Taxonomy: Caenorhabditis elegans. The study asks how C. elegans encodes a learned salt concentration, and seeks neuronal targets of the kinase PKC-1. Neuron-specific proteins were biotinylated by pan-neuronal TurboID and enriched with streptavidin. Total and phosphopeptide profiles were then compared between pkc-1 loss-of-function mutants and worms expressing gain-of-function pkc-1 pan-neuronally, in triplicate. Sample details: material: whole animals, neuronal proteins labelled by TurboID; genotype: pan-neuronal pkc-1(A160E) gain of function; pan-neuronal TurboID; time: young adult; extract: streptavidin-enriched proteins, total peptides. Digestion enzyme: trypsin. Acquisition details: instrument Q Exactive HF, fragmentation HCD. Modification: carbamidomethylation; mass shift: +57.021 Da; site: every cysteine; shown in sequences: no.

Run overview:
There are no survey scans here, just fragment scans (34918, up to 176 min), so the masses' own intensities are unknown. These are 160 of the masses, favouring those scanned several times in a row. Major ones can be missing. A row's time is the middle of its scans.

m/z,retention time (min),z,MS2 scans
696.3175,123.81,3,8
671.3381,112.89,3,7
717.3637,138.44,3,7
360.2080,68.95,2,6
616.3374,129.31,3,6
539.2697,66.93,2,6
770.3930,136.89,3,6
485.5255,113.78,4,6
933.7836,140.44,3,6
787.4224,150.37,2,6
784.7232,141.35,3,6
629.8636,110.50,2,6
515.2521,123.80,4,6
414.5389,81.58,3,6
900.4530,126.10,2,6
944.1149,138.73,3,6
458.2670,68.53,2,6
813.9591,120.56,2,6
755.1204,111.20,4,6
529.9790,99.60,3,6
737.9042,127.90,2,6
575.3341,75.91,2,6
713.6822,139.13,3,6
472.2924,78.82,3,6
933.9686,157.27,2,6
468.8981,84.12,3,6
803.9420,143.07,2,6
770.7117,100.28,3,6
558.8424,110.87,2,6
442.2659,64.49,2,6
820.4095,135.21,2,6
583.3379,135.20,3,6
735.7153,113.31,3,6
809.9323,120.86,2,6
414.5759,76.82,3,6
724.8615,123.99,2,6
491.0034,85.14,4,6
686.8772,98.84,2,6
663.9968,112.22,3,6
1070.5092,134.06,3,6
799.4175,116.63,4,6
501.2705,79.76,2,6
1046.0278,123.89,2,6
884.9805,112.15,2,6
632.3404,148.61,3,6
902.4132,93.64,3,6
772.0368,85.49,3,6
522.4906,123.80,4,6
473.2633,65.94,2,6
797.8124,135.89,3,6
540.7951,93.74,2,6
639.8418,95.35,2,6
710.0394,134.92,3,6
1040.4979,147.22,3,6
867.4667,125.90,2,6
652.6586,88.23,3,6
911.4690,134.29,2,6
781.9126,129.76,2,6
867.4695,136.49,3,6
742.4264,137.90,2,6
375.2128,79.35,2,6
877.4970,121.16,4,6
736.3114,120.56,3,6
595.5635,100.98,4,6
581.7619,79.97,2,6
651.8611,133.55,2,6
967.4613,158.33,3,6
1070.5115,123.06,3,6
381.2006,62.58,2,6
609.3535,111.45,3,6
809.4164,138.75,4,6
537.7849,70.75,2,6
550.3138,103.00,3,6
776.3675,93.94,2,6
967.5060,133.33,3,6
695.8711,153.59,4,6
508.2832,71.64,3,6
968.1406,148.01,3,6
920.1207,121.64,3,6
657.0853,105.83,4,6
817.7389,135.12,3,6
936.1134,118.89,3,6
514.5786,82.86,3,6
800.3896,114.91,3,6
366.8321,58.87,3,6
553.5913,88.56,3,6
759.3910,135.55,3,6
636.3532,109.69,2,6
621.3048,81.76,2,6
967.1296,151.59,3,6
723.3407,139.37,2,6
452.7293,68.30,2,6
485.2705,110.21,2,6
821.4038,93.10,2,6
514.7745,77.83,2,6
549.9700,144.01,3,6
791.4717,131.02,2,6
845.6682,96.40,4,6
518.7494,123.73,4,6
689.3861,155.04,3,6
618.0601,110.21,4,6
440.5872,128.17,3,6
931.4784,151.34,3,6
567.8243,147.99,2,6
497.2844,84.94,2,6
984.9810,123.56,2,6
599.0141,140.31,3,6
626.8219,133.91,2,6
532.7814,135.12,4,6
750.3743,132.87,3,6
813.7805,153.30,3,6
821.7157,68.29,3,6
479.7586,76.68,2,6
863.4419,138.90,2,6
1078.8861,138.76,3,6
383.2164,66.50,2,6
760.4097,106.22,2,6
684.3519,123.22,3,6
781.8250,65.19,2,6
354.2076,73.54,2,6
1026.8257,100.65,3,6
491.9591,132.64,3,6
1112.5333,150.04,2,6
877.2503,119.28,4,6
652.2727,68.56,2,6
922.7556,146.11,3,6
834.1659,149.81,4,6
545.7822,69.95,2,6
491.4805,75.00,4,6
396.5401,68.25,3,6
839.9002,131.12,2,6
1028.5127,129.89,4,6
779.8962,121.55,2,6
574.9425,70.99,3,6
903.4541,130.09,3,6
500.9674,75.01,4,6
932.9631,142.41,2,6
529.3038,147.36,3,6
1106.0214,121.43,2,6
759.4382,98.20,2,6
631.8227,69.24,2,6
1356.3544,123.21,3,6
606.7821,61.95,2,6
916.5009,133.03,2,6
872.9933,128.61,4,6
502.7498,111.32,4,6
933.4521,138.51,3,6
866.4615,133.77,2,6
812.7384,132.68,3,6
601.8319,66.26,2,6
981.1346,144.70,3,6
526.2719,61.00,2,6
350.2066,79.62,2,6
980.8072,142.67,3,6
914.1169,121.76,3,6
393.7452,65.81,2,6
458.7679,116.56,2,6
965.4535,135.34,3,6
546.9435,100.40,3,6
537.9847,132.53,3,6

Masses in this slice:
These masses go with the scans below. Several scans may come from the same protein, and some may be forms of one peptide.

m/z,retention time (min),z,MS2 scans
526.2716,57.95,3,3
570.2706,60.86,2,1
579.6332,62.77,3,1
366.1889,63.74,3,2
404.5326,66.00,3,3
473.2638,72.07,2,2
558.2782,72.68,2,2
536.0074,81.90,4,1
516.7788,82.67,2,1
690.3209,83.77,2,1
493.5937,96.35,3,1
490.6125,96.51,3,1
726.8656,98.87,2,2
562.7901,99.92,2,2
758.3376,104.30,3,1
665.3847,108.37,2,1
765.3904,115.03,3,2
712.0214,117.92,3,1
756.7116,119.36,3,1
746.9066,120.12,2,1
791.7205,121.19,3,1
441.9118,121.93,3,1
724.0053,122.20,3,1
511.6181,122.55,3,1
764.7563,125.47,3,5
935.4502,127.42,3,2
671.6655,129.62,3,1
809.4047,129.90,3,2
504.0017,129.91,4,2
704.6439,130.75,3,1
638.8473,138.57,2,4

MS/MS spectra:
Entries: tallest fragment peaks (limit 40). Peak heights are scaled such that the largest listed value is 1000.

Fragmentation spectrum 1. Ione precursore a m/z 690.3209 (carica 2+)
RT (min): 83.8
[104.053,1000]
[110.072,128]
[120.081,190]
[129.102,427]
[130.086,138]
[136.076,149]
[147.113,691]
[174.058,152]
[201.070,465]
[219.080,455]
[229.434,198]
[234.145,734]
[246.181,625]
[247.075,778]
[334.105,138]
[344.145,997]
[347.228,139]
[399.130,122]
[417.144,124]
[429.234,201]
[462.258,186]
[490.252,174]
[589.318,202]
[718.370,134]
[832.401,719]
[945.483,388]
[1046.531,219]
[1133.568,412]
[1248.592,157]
Best candidate: MDSTLNEVEDVK
Confidence: confident
Lower-ranked matches: n/a
Peak assignments: 104.053 [M immonium], 344.145 [int(VED)], 247.075 [b2], 832.401 [y7], 147.113 [y1], 246.181 [y2], 219.080 [a2], 129.102 [y1-H2O], 1133.568 [y10], 945.483 [y8], 1046.531 [y9], 589.318 [y5], 490.252 [y4], 1248.592 [y11], 334.105 [b3], 130.086 [y1-NH3], 718.370 [y6], 417.144 [b4-H2O]

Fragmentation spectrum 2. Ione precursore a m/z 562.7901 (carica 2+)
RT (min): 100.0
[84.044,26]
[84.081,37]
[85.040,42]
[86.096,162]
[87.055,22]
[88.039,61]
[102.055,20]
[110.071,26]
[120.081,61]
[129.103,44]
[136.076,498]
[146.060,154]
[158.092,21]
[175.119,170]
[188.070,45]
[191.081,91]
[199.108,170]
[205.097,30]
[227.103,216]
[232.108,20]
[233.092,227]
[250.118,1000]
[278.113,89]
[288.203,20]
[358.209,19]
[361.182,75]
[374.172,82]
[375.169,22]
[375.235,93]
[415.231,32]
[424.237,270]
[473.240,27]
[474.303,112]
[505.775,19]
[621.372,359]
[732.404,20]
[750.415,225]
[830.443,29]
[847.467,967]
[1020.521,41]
Best candidate: NYPEFVSLR
Confidence: confident
Lower-ranked matches: n/a
Peak assignments: 250.118 [a2], 847.467 [y7], 136.076 [Y immonium], 621.372 [y5], 424.237 [y7++], 750.415 [y6], 227.103 [int(PE)], 199.108 [int(PE-CO)], 175.119 [y1], 86.096 [L/I immonium], 474.303 [y4], 375.235 [y3], 278.113 [b2], 374.172 [int(PEF)], 120.081 [F immonium], 415.231 [y7-H2O++], 830.443 [y7-NH3], 473.240 [int(PEFV)], 84.044 [E-H2O immonium], 87.055 [a1], 375.169 [b3], 158.092 [y1-NH3], 288.203 [y2], 732.404 [y6-H2O], 102.055 [E immonium], 358.209 [y3-NH3]

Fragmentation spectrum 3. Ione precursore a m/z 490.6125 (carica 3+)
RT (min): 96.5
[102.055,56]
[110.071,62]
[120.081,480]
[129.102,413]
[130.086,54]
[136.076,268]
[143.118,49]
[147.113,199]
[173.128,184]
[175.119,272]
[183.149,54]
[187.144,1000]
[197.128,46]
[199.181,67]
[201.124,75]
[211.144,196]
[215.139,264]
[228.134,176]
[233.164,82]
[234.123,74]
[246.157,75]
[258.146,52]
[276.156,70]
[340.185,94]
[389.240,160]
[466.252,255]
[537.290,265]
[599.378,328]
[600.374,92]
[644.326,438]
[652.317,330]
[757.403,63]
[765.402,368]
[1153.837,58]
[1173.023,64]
Best candidate: KLSAEDLNPLIEK
Confidence: confident
Lower-ranked matches: n/a
Peak assignments: 644.326 [b6], 129.102 [y1-H2O], 599.378 [y5], 147.113 [y1], 389.240 [y3], 276.156 [y2], 102.055 [E immonium], 130.086 [y1-NH3], 258.146 [y2-H2O]

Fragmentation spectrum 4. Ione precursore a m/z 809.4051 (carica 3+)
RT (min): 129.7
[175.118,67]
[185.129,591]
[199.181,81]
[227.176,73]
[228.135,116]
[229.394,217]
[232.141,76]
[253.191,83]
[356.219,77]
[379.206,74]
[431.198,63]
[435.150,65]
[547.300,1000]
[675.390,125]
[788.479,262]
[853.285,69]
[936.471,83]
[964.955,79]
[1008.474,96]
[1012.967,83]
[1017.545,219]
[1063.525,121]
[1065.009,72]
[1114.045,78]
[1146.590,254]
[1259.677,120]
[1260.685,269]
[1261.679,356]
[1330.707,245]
Best candidate: LAINSGDFDYALENDIKPAFGR
Confidence: confident
Lower-ranked matches: n/a
Peak assignments: 547.300 [y5], 185.129 [b2], 788.479 [y7], 1146.590 [y10], 1330.707 [y12], 1017.545 [y9], 675.390 [y6], 1259.677 [y11], 228.135 [int(IN)], 232.141 [y2], 379.206 [y3], 1065.009 [y19++], 175.118 [y1], 435.150 [int(GDFD)]

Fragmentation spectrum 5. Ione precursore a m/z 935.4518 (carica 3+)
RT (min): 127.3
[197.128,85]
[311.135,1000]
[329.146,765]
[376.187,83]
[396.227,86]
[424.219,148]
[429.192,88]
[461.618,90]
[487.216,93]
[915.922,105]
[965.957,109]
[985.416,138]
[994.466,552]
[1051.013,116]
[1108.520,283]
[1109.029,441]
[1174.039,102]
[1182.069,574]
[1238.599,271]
Best candidate: EAQLFDIGTLNLANRYPGEGTDCIH
Confidence: probable
Lower-ranked matches: n/a
Peak assignments: 311.135 [b3-H2O], 329.146 [b3], 1182.069 [y21++], 994.466 [y18++], 1109.029 [y20++ isotope], 1108.520 [y20++], 1238.599 [y22++], 424.219 [b4-H2O], 985.416 [y9], 1051.013 [y19++], 965.957 [y17++], 429.192 [y3], 376.187 [int(LFD)]

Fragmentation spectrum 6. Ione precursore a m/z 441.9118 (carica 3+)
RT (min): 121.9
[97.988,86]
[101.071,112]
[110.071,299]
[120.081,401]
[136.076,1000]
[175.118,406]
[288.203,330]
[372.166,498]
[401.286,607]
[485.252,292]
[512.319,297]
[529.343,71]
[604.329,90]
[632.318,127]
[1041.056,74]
Best candidate: SFHIFYQILR
Confidence: confident
Lower-ranked matches: n/a
Peak assignments: 136.076 [Y immonium], 401.286 [y3], 372.166 [b3], 175.118 [y1], 120.081 [F immonium], 288.203 [y2], 110.071 [H immonium], 512.319 [y4-NH3], 485.252 [b4], 632.318 [b5], 101.071 [Q immonium], 529.343 [y4]

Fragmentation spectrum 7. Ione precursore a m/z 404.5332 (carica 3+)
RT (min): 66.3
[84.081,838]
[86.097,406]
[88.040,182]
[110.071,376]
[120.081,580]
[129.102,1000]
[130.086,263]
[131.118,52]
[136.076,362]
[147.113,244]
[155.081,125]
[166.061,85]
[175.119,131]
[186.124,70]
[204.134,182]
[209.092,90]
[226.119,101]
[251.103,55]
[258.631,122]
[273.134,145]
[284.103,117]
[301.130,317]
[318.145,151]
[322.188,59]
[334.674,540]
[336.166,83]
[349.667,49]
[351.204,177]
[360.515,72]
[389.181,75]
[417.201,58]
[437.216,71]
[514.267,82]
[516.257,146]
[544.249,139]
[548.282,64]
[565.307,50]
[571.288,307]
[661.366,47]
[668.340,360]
Best candidate: DKYHPGYFGK
Confidence: confident
Lower-ranked matches: n/a
Peak assignments: 129.102 [y1-H2O], 84.081 [K-NH3 immonium], 120.081 [F immonium], 334.674 [y6++], 110.071 [H immonium], 136.076 [Y immonium], 668.340 [y6], 301.130 [int(YH)], 571.288 [y5], 130.086 [y1-NH3], 147.113 [y1], 88.040 [a1], 204.134 [y2], 351.204 [y3], 318.145 [int(PGY)], 516.257 [a4], 273.134 [int(YH-CO)], 544.249 [b4], 155.081 [int(PG)], 226.119 [b2-H2O], 514.267 [y4], 389.181 [b3-H2O], 186.124 [y2-H2O], 349.667 [b6++]

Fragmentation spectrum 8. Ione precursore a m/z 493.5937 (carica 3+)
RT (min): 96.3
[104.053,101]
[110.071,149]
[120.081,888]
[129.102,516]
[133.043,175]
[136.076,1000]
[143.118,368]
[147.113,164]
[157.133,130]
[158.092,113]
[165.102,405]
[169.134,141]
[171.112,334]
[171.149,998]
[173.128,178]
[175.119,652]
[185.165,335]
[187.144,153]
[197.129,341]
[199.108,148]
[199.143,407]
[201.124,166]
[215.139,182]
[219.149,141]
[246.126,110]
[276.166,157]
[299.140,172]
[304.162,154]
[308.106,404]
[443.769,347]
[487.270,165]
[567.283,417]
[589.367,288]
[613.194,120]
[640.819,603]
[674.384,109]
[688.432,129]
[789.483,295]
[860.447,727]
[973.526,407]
Best candidate: VVFCIGEKLEER
Confidence: confident
Lower-ranked matches: n/a
Peak assignments: 171.149 [a2], 120.081 [F immonium], 860.447 [y7], 175.119 [y1], 640.819 [y10++], 567.283 [y9++], 973.526 [y8], 199.143 [b2], 308.106 [int(FC)], 143.118 [int(IG-CO)], 171.112 [int(IG)], 133.043 [C(cam) immonium], 487.270 [y8++], 304.162 [y2], 158.092 [y1-NH3], 674.384 [y5]

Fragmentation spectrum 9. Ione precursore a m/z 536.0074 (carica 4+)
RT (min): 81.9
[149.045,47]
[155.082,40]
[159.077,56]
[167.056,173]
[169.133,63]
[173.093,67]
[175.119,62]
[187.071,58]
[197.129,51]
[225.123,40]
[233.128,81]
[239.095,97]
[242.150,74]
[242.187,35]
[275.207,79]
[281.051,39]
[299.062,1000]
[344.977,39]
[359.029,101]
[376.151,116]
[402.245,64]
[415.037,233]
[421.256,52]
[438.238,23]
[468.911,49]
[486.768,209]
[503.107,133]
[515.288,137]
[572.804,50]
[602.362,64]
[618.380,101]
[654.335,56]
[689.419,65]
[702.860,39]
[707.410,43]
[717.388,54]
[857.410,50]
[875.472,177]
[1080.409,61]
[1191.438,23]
Best candidate: IQGEGSFDKDEDMATELKK
Confidence: probable
Lower-ranked matches: n/a
Peak assignments: 618.380 [y5], 275.207 [y2], 242.150 [b2], 689.419 [y6], 654.335 [y11++], 857.410 [y15++], 225.123 [b2-NH3]

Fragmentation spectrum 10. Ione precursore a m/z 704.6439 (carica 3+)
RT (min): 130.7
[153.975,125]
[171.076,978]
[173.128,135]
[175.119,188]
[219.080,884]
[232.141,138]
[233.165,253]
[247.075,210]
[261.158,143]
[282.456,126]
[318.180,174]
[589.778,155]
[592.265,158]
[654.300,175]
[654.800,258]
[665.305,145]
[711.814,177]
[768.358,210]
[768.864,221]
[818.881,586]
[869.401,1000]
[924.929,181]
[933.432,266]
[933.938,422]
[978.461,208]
Best candidate: DMQTTIDELREDMETER
Confidence: confident
Lower-ranked matches: n/a
Peak assignments: 869.401 [y14++], 219.080 [a2], 818.881 [y13++], 933.938 [y15++ isotope], 933.432 [y15++], 654.800 [y10++ isotope], 768.864 [y12++ isotope], 768.358 [y12++], 247.075 [b2], 175.119 [y1], 711.814 [y11++], 654.300 [y10++], 589.778 [y9++]

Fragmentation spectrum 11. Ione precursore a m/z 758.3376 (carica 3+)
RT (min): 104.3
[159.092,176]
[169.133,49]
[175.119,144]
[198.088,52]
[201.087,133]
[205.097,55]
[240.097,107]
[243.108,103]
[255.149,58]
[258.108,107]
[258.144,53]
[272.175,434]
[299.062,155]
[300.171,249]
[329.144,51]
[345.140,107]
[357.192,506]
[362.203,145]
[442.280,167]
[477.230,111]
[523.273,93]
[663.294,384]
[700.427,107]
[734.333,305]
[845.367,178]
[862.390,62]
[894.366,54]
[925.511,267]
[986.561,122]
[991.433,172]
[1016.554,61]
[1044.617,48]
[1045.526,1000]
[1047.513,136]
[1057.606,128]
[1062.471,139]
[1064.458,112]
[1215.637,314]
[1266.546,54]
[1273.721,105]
Best candidate: MFEQTGAELGFAEQAGEDSQK
Confidence: confident
Lower-ranked matches: n/a
Peak assignments: 663.294 [y6], 734.333 [y7], 845.367 [y8-NH3], 991.433 [y9], 362.203 [y3], 1062.471 [y10], 477.230 [y4], 240.097 [int(GAE-H2O)], 258.108 [int(GAE)], 862.390 [y8], 894.366 [b8], 258.144 [y2-NH3], 329.144 [int(AEQ)]

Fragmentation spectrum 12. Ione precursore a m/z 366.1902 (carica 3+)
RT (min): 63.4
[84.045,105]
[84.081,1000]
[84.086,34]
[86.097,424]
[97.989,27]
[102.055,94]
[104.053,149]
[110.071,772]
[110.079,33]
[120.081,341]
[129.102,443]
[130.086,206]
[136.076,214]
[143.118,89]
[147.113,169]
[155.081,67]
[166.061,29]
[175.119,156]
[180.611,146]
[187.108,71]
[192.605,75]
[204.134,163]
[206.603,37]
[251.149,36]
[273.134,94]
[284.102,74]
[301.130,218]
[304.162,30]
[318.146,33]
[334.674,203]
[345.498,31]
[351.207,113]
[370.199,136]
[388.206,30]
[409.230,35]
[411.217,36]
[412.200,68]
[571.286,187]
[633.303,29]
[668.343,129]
Against scan 7, the neutral mass is about 115.03 Da lighter. Recurring here: scan 7's y1, y2, y3, y5, y6 and y6++.
Best candidate: KYHPGYFGK
Confidence: confident
Lower-ranked matches: n/a
Peak assignments: 84.081 [K-NH3 immonium], 110.071 [H immonium], 129.102 [y1-H2O], 120.081 [F immonium], 301.130 [int(YH)], 136.076 [Y immonium], 130.086 [y1-NH3], 334.674 [y6++], 571.286 [y5], 147.113 [y1], 204.134 [y2], 668.343 [y6], 351.207 [y3], 273.134 [int(YH-CO)], 187.108 [y2-NH3], 412.200 [b3-NH3], 155.081 [int(PG)], 206.603 [b3-NH3++], 411.217 [b3-H2O], 318.146 [int(PGY)]

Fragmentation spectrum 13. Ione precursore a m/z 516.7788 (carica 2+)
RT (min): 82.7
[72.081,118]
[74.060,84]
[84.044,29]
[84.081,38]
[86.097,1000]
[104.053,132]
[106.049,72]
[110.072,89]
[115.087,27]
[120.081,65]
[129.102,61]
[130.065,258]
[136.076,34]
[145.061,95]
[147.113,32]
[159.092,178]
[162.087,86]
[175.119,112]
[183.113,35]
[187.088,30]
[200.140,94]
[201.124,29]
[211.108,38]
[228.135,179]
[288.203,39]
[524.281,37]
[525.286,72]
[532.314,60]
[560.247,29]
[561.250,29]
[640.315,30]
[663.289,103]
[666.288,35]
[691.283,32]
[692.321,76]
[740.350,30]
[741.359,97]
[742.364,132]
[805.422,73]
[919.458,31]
Best candidate: INICGLNTK
Confidence: confident
Lower-ranked matches: n/a
Peak assignments: 86.097 [L/I immonium], 228.135 [b2], 200.140 [a2], 74.060 [T immonium], 805.422 [y7], 129.102 [y1-H2O], 532.314 [y5], 84.081 [K-NH3 immonium], 211.108 [b2-NH3], 147.113 [y1], 919.458 [y8]

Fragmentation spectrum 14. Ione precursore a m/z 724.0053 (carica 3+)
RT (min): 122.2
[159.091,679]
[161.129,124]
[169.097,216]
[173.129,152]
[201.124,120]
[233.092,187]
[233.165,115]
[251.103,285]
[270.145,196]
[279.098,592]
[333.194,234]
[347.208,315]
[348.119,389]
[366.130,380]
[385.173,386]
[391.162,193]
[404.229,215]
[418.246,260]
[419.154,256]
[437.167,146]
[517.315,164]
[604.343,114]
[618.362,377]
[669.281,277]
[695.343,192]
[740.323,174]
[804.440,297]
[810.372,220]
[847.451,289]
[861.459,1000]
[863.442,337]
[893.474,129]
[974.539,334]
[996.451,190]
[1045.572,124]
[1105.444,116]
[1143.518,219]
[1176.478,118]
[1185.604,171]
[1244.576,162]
Best candidate: AGFTTVADYTFWDYDNKR
Confidence: probable
Lower-ranked matches: n/a
Peak assignments: 159.091 [W immonium], 810.372 [y6], 1143.518 [y8], 695.343 [y5], 996.451 [y7], 1244.576 [y9]

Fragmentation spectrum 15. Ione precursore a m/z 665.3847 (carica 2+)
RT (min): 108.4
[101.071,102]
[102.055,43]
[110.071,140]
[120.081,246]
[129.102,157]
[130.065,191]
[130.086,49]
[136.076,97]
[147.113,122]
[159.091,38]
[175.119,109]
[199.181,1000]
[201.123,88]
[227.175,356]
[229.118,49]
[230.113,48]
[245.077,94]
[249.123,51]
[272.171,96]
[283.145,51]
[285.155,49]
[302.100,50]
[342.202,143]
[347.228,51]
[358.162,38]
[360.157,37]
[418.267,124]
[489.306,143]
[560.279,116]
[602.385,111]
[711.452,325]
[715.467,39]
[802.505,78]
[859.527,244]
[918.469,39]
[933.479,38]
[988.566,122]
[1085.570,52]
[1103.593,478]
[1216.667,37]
Best candidate: ILDEGSLLAATVK
Confidence: confident
Lower-ranked matches: n/a
Peak assignments: 199.181 [a2], 1103.593 [y11], 227.175 [b2], 859.527 [y9], 129.102 [y1-H2O], 489.306 [y5], 342.202 [b3], 418.267 [y4], 147.113 [y1], 988.566 [y10], 602.385 [y6], 245.077 [int(DE)], 201.123 [int(SL)], 802.505 [y8], 1085.570 [y11-H2O], 347.228 [y3], 302.100 [int(DEG)], 229.118 [int(LD)], 130.086 [y1-NH3], 102.055 [E immonium], 715.467 [y7], 358.162 [int(LDE)], 1216.667 [y12]

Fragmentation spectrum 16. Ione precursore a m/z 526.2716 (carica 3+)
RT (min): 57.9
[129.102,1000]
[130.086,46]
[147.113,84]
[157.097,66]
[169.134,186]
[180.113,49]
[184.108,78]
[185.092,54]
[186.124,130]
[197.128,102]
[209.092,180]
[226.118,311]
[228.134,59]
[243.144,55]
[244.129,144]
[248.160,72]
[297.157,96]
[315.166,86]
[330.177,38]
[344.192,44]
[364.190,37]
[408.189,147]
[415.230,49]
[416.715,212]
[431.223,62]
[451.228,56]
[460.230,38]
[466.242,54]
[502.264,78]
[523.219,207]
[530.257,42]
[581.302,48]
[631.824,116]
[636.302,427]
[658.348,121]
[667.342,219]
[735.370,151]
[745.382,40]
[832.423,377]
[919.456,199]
Best candidate: DKATGGKSPVIDCTK
Confidence: confident
Lower-ranked matches: n/a
Peak assignments: 129.102 [y1-H2O], 636.302 [y5], 832.423 [y7], 226.118 [b2-H2O], 667.342 [y13++], 416.715 [y7++], 523.219 [y4], 919.456 [y8], 169.134 [int(PV-CO)], 735.370 [y6], 408.189 [y3], 244.129 [b2], 186.124 [int(GK)], 658.348 [b7], 631.824 [y12++], 197.128 [int(PV)], 297.157 [b3-H2O], 315.166 [b3], 147.113 [y1], 502.264 [a6], 248.160 [y2], 157.097 [int(SP-CO)], 451.228 [y8-H2O++], 243.144 [int(GGK)], 185.092 [int(SP)], 581.302 [y11++], 130.086 [y1-NH3], 344.192 [int(TGGK)], 530.257 [b6], 745.382 [b8], 460.230 [y8++], 330.177 [int(GGKS)], 364.190 [b8-H2O++]

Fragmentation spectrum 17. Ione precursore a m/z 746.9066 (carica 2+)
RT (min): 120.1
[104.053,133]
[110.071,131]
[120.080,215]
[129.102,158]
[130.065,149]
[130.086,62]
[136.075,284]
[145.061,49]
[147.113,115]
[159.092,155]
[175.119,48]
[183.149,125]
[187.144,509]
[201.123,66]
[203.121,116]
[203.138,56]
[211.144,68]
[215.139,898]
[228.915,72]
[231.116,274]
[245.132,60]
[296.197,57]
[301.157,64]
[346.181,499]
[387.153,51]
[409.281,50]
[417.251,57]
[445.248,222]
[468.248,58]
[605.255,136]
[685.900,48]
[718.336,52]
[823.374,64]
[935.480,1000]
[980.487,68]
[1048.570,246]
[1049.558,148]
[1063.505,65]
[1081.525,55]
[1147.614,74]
Best candidate: TLMVLPSSDFALAK
Confidence: probable
Lower-ranked matches: n/a
Peak assignments: 935.480 [y9], 215.139 [b2], 187.144 [a2], 346.181 [b3], 231.116 [int(MV)], 1048.570 [y10], 445.248 [b4], 120.080 [F immonium], 129.102 [y1-H2O], 605.255 [int(PSSDFA)], 104.053 [M immonium], 183.149 [int(LP-CO)], 203.121 [int(MV-CO)], 147.113 [y1], 211.144 [int(LP)], 201.123 [y2-NH3], 130.086 [y1-NH3], 245.132 [int(LM)], 468.248 [y9++], 417.251 [a4], 387.153 [int(PSSD)]

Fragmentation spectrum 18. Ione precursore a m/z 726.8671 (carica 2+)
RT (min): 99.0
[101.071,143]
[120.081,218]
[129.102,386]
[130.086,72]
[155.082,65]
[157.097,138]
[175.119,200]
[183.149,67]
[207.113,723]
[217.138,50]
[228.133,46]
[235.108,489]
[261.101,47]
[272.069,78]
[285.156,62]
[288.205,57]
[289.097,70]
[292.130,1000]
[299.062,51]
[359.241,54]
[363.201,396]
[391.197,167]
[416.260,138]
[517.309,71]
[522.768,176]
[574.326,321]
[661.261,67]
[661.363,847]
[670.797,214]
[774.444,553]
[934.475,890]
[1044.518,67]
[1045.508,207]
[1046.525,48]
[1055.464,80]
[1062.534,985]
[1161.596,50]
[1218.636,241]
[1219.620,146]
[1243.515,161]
Best candidate: SFGVQCLSGTGALR
Confidence: confident
Lower-ranked matches: n/a
Peak assignments: 292.130 [b3], 1062.534 [y10], 934.475 [y9], 661.363 [y7], 207.113 [a2], 774.444 [y8], 235.108 [b2], 363.201 [a4], 129.102 [int(GV-CO)], 574.326 [y6], 1218.636 [y12], 120.081 [F immonium], 1045.508 [y10-NH3], 175.119 [y1], 522.768 [y10-H2O++], 391.197 [b4], 101.071 [Q immonium], 157.097 [int(GV)], 416.260 [y4], 517.309 [y5], 289.097 [int(QC)], 1044.518 [y10-H2O], 285.156 [int(GVQ)], 288.205 [y2], 359.241 [y3], 1161.596 [y11], 261.101 [int(QC-CO)], 228.133 [int(VQ)]

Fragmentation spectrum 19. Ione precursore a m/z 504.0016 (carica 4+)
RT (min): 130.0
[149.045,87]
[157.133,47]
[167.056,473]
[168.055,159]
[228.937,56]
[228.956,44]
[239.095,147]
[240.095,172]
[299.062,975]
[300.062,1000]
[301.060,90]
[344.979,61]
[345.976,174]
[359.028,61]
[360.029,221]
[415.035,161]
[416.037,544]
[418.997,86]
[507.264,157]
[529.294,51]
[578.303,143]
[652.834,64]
Best candidate: IRKDYEDLAEAMANAFR
Confidence: possible
Lower-ranked matches: n/a
Peak assignments: 507.264 [y4], 578.303 [y5], 652.834 [b11++]

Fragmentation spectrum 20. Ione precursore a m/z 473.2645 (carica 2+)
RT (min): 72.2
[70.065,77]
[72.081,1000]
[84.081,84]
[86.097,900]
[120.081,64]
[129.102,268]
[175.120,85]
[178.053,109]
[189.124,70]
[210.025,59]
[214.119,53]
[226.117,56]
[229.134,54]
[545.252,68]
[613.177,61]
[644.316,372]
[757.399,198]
Best candidate: KAGGACVLVA
Confidence: probable
Lower-ranked matches: n/a
Peak assignments: 72.081 [V immonium], 86.097 [L/I immonium], 644.316 [b7], 757.399 [b8], 84.081 [K-NH3 immonium], 189.124 [y2], 545.252 [b6]

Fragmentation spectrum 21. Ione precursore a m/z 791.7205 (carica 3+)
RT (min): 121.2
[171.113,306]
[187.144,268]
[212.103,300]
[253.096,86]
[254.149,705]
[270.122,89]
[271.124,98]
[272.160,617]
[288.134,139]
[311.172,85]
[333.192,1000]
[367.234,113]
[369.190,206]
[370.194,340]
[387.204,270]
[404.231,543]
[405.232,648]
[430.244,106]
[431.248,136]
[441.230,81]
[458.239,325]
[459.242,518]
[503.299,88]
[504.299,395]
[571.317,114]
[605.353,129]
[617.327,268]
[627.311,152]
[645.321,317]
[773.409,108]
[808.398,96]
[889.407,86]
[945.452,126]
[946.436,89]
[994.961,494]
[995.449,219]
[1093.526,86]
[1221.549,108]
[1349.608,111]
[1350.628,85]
Best candidate: GITLPNVDDVQEFHSTINSMR
Confidence: probable
Lower-ranked matches: n/a
Peak assignments: 254.149 [b3-H2O], 272.160 [b3], 994.961 [y17++], 171.113 [b2], 945.452 [y8], 367.234 [b4-H2O], 1349.608 [y11], 1221.549 [y10], 808.398 [y7], 946.436 [y16++], 1093.526 [y19-NH3++], 889.407 [y15++], 311.172 [int(PNV)]

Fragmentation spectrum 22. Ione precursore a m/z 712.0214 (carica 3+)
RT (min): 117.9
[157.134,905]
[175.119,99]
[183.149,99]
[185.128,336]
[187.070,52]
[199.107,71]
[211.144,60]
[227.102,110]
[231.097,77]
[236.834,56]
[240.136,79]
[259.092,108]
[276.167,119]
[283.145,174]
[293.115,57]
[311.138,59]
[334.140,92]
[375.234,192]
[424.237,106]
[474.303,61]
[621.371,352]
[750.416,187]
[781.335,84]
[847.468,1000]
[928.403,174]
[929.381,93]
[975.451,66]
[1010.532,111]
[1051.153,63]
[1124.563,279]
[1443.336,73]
Against scan 2, this peptide measures about 1009.48 Da heavier. Shared peaks include scan 2's y1, y3, y4, y5, y6, y7 and y7++.
Best candidate: ALEEFYEKNYPEFVSLR
Confidence: confident
Lower-ranked matches: n/a
Peak assignments: 847.468 [y7], 157.134 [a2], 621.371 [y5], 185.128 [b2], 1124.563 [y9], 375.234 [y3], 750.416 [y6], 283.145 [int(FY-CO)], 1010.532 [y8], 227.102 [int(PE)], 259.092 [int(EE)], 424.237 [y7++], 175.119 [y1], 231.097 [int(EE-CO)], 199.107 [int(PE-CO)], 474.303 [y4], 311.138 [int(FY)], 293.115 [int(YE)]

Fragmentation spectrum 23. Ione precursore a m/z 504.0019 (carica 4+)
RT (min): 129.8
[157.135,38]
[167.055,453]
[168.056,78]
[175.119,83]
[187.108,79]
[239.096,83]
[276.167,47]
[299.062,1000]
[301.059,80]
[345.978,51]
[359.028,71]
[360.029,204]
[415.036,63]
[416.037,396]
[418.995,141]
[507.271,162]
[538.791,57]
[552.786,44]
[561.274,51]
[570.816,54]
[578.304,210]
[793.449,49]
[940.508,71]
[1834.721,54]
Best candidate: IRKDYEDLAEAMANAFR
Confidence: probable
Lower-ranked matches: n/a
Peak assignments: 578.304 [y5], 507.271 [y4], 175.119 [y1], 561.274 [y5-NH3], 552.786 [b9++]

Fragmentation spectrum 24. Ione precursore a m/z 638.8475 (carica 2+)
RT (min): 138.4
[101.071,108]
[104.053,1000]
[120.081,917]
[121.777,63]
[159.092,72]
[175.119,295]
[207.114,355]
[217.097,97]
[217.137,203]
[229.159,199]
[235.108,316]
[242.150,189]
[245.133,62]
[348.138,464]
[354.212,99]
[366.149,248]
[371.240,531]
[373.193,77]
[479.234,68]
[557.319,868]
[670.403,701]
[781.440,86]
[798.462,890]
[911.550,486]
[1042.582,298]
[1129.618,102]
Best candidate: FSMLQIWPVR
Confidence: confident
Lower-ranked matches: n/a
Peak assignments: 104.053 [M immonium], 120.081 [F immonium], 798.462 [y6], 557.319 [y4], 670.403 [y5], 371.240 [y3], 911.550 [y7], 348.138 [b3-H2O], 207.114 [a2], 235.108 [b2], 1042.582 [y8], 175.119 [y1], 366.149 [b3], 217.137 [int(ML-CO)], 242.150 [int(LQ)], 101.071 [Q immonium], 1129.618 [y9], 354.212 [y3-NH3], 217.097 [b2-H2O], 781.440 [y6-NH3], 373.193 [int(MLQ)], 159.092 [W immonium], 479.234 [b4], 245.133 [int(ML)]

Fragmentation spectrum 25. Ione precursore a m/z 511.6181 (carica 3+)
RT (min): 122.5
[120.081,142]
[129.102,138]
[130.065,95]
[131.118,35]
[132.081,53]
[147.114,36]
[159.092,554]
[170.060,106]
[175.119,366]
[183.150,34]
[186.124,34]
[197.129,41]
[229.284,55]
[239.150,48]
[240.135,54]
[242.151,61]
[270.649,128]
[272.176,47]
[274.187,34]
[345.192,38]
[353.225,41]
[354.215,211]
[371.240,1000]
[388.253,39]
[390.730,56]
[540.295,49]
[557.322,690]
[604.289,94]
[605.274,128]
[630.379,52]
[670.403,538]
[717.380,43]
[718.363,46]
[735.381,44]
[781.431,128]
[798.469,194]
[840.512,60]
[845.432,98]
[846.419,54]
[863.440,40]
Compared with scan 24, the neutral mass is about 256.15 Da heavier. The peaks in common include scan 24's y1, y3, y4, y5 and y6. Moved by the same mass: that scan's b4 to 735.381 (b6 here).
Best candidate: QKFSMLQIWPVR
Confidence: confident
Lower-ranked matches: n/a
Peak assignments: 371.240 [y3], 557.322 [y4], 159.092 [W immonium], 670.403 [y5], 175.119 [y1], 354.215 [y3-NH3], 798.469 [y6], 120.081 [b2-H2O++], 781.431 [y6-NH3], 605.274 [b5-NH3], 270.649 [y4-NH3++], 845.432 [b7-H2O], 604.289 [b5-H2O], 242.151 [int(LQ)], 240.135 [b2-NH3], 846.419 [b7-NH3], 540.295 [y4-NH3], 239.150 [b2-H2O], 718.363 [b6-NH3], 735.381 [b6], 717.380 [b6-H2O], 197.129 [int(PV)], 863.440 [b7], 274.187 [y2], 186.124 [y3++]

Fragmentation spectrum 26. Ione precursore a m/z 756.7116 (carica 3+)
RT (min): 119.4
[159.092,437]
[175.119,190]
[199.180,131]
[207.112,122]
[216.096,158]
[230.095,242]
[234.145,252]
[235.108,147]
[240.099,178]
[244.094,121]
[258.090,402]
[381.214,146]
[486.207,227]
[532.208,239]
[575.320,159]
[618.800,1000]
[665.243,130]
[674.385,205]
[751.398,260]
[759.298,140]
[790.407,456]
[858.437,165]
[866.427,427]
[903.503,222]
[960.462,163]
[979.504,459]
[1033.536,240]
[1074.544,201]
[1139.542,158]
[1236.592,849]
Best candidate: IKQFSDALEPCLDQELFSK
Confidence: confident
Lower-ranked matches: n/a
Peak assignments: 618.800 [y10++], 1236.592 [y10], 979.504 [y8], 790.407 [b7], 866.427 [y7], 258.090 [int(PC)], 751.398 [y6], 234.145 [y2], 230.095 [int(PC-CO)], 1139.542 [y9], 216.096 [int(DQ-CO)], 235.108 [int(FS)], 381.214 [y3], 207.112 [int(FS-CO)], 244.094 [int(DQ)]

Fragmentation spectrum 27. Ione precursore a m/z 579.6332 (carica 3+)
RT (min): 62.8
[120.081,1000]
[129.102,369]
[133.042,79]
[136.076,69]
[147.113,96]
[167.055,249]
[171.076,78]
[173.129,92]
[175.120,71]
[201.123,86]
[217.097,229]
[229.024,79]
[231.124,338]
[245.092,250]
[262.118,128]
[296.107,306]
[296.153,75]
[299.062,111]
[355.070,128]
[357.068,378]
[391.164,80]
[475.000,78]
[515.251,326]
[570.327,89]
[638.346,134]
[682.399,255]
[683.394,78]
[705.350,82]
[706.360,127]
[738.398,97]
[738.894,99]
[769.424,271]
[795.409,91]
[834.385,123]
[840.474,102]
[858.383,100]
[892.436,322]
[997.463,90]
Best candidate: FNEALANHASPGQKPR
Confidence: confident
Lower-ranked matches: n/a
Peak assignments: 120.081 [F immonium], 769.424 [y7], 682.399 [y6], 245.092 [b2-NH3], 638.346 [y12++], 262.118 [b2], 840.474 [y8], 738.894 [y14++ isotope], 738.398 [y14++], 795.409 [y15++], 391.164 [b3], 175.120 [y1]

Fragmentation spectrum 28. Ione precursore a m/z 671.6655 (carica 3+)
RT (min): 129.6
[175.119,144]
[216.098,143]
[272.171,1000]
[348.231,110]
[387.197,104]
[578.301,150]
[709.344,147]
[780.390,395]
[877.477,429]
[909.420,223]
Best candidate: IRKDYEDLAEAMANAFR
Confidence: probable
Lower-ranked matches: n/a
Peak assignments: 780.390 [y7], 909.420 [y8], 578.301 [y5], 709.344 [y6], 175.119 [y1]

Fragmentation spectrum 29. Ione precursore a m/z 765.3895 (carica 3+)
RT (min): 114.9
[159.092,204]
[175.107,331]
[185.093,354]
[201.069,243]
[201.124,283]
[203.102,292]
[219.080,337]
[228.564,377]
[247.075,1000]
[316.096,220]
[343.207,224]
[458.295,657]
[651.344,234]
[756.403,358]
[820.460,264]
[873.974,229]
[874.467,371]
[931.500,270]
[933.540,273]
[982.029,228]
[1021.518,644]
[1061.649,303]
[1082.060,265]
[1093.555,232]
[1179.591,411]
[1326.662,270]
Best candidate: MDSTLNEVEDVKIQSFPTIK
Confidence: probable
Lower-ranked matches: n/a
Peak assignments: 247.075 [b2], 458.295 [y4], 219.080 [a2], 1061.649 [y9], 933.540 [y8], 1082.060 [y19++], 820.460 [y7], 873.974 [y15++], 316.096 [b3-H2O]

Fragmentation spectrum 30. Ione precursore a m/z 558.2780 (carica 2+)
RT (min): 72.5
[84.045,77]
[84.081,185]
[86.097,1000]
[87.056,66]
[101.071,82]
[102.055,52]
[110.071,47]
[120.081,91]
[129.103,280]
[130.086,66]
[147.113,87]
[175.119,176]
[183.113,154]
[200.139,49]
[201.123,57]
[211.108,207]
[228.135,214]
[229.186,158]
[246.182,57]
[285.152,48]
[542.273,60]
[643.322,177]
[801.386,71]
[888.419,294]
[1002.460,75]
Best candidate: LNSGTTGFYR
Confidence: confident
Lower-ranked matches: n/a
Peak assignments: 86.097 [L/I immonium], 888.419 [y8], 228.135 [b2], 211.108 [b2-NH3], 643.322 [y5], 175.119 [y1], 120.081 [F immonium], 1002.460 [y9], 801.386 [y7], 87.056 [N immonium], 542.273 [y4], 200.139 [a2]

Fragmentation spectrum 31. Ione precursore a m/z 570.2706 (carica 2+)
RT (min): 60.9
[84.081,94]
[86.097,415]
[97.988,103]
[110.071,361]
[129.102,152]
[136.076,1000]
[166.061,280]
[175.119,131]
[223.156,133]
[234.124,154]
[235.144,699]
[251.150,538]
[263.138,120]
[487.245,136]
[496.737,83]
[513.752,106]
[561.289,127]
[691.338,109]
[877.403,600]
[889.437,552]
Best candidate: YVGESESNVR
Confidence: likely
Lower-ranked matches: n/a
Peak assignments: 136.076 [Y immonium], 235.144 [a2], 877.403 [y8], 175.119 [y1], 263.138 [b2], 691.338 [y6]

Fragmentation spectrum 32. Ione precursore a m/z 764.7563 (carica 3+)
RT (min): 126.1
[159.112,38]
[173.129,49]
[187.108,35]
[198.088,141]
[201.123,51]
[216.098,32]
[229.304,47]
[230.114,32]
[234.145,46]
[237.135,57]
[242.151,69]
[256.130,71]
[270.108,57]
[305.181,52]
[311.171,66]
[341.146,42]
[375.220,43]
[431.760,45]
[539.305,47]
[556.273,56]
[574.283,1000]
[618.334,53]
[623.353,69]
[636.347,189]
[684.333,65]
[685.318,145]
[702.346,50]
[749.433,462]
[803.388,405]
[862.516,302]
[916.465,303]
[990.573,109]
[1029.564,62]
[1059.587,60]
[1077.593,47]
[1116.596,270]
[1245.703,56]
Best candidate: VHAQSLLIQSVSLITQPGDASK
Confidence: confident
Lower-ranked matches: n/a
Peak assignments: 574.283 [y6], 749.433 [b7], 803.388 [y8], 916.465 [y9], 862.516 [b8], 1116.596 [y11], 636.347 [b6], 685.318 [y7-NH3], 198.088 [int(QS-H2O)], 990.573 [b9], 623.353 [b12-H2O++], 242.151 [int(IQ)], 684.333 [y7-H2O], 1029.564 [y10], 1059.587 [b10-H2O], 237.135 [b2], 270.108 [int(PGD)], 1245.703 [b12-H2O], 556.273 [y6-H2O], 618.334 [b6-H2O], 305.181 [y3], 201.123 [int(SL)], 702.346 [y7], 173.129 [int(SL-CO)], 539.305 [b10++], 1077.593 [b10], 234.145 [y2], 431.760 [b8++], 375.220 [b7++], 341.146 [int(PGDA)], 159.112 [int(SV-CO)], 187.108 [int(SV)], 230.114 [y5-H2O++], 216.098 [int(QS)]

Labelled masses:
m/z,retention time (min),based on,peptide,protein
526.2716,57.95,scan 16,DKATGGKSPVIDCTK,rpl-27a
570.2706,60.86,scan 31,YVGESESNVR (uncertain),"nsf-1, if the peptide is right"
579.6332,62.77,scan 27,FNEALANHASPGQKPR,SRP54-type proteins GTP-binding domain-containing protein (G4RYA5)
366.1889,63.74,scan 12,KYHPGYFGK,rpl-27a
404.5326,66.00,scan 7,DKYHPGYFGK,rpl-27a
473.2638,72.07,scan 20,KAGGACVLVA,rpl-27a
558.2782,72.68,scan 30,LNSGTTGFYR,pam-1
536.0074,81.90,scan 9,IQGEGSFDKDEDMATELKK,AAA domain-containing protein (Q9N5T2)
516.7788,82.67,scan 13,INICGLNTK,got-1.2
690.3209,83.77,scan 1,MDSTLNEVEDVK,pdi-2
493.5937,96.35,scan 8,VVFCIGEKLEER,tpi-1
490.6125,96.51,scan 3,KLSAEDLNPLIEK,SRP54-type proteins GTP-binding domain-containing protein (G4RYA5)
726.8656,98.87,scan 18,SFGVQCLSGTGALR,got-1.2
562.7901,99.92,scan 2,NYPEFVSLR,vha-13
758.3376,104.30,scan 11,MFEQTGAELGFAEQAGEDSQK,pam-1
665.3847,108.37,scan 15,ILDEGSLLAATVK,nsf-1
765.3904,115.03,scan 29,MDSTLNEVEDVKIQSFPTIK,pdi-2
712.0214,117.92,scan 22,ALEEFYEKNYPEFVSLR,vha-13
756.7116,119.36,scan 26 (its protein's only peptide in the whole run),IKQFSDALEPCLDQELFSK,dnc-3 (rests on one peptide)
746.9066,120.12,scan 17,TLMVLPSSDFALAK,eif-3.K
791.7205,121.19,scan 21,GITLPNVDDVQEFHSTINSMR,nmy-1
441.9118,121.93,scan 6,SFHIFYQILR,nmy-1
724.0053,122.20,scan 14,AGFTTVADYTFWDYDNKR,got-1.2
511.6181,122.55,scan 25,QKFSMLQIWPVR,vha-13
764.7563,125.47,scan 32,VHAQSLLIQSVSLITQPGDASK,pam-1
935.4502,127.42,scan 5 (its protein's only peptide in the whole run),EAQLFDIGTLNLANRYPGEGTDCIH,ttr-24 (rests on one peptide)
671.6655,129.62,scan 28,IRKDYEDLAEAMANAFR,vha-13
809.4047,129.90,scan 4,LAINSGDFDYALENDIKPAFGR,nsf-1
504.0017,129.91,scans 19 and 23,IRKDYEDLAEAMANAFR,vha-13
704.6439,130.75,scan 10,DMQTTIDELREDMETER,nmy-1
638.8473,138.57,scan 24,FSMLQIWPVR,vha-13

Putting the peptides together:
- Scans 1 and 29: 2 peptides of Protein disulfide-isomerase 2 (pdi-2, Q17770). These scans cover residues 421-440 of its 493 residues.
- Scans 2, 22, 23, 24, 25 and 28: 5 peptides of V-type proton ATPase catalytic subunit A (vha-13, Q9XW92). These scans cover residues 190-201, 449-465 and 586-602 of its 606 residues. Scan 19 may belong here too.
- Scans 3 and 27: 2 peptides of SRP54-type proteins GTP-binding domain-containing protein (CELE_F38A1.8, G4RYA5). These scans cover residues 326-338 and 553-568 of its 625 residues.
- Scans 4 and 15: 2 peptides of Vesicle-fusing ATPase (nsf-1, Q94392). These scans cover residues 550-571 and 594-606 of its 824 residues. Scan 31 may belong here too.
- Scans 6, 10 and 21: 3 peptides of Myosin-11 (nmy-1, Q20641). These scans cover residues 287-296, 321-341 and 1114-1130 of its 1963 residues.
- Scans 7, 12, 16 and 20: 4 peptides of Large ribosomal subunit protein uL15 (rpl-27a, Q9BKU5). These scans cover residues 46-55, 88-102 and 136-145 of its 145 residues.
- Scans 11, 30 and 32: 3 peptides of Puromycin-sensitive aminopeptidase (pam-1, Q4TT88). These scans cover residues 121-142, 605-614 and 708-728 of its 948 residues.
- Scans 13, 14 and 18: 3 peptides of Aspartate aminotransferase, cytoplasmic (got-1.2, Q22067). These scans cover residues 98-111, 143-160 and 380-388 of its 408 residues.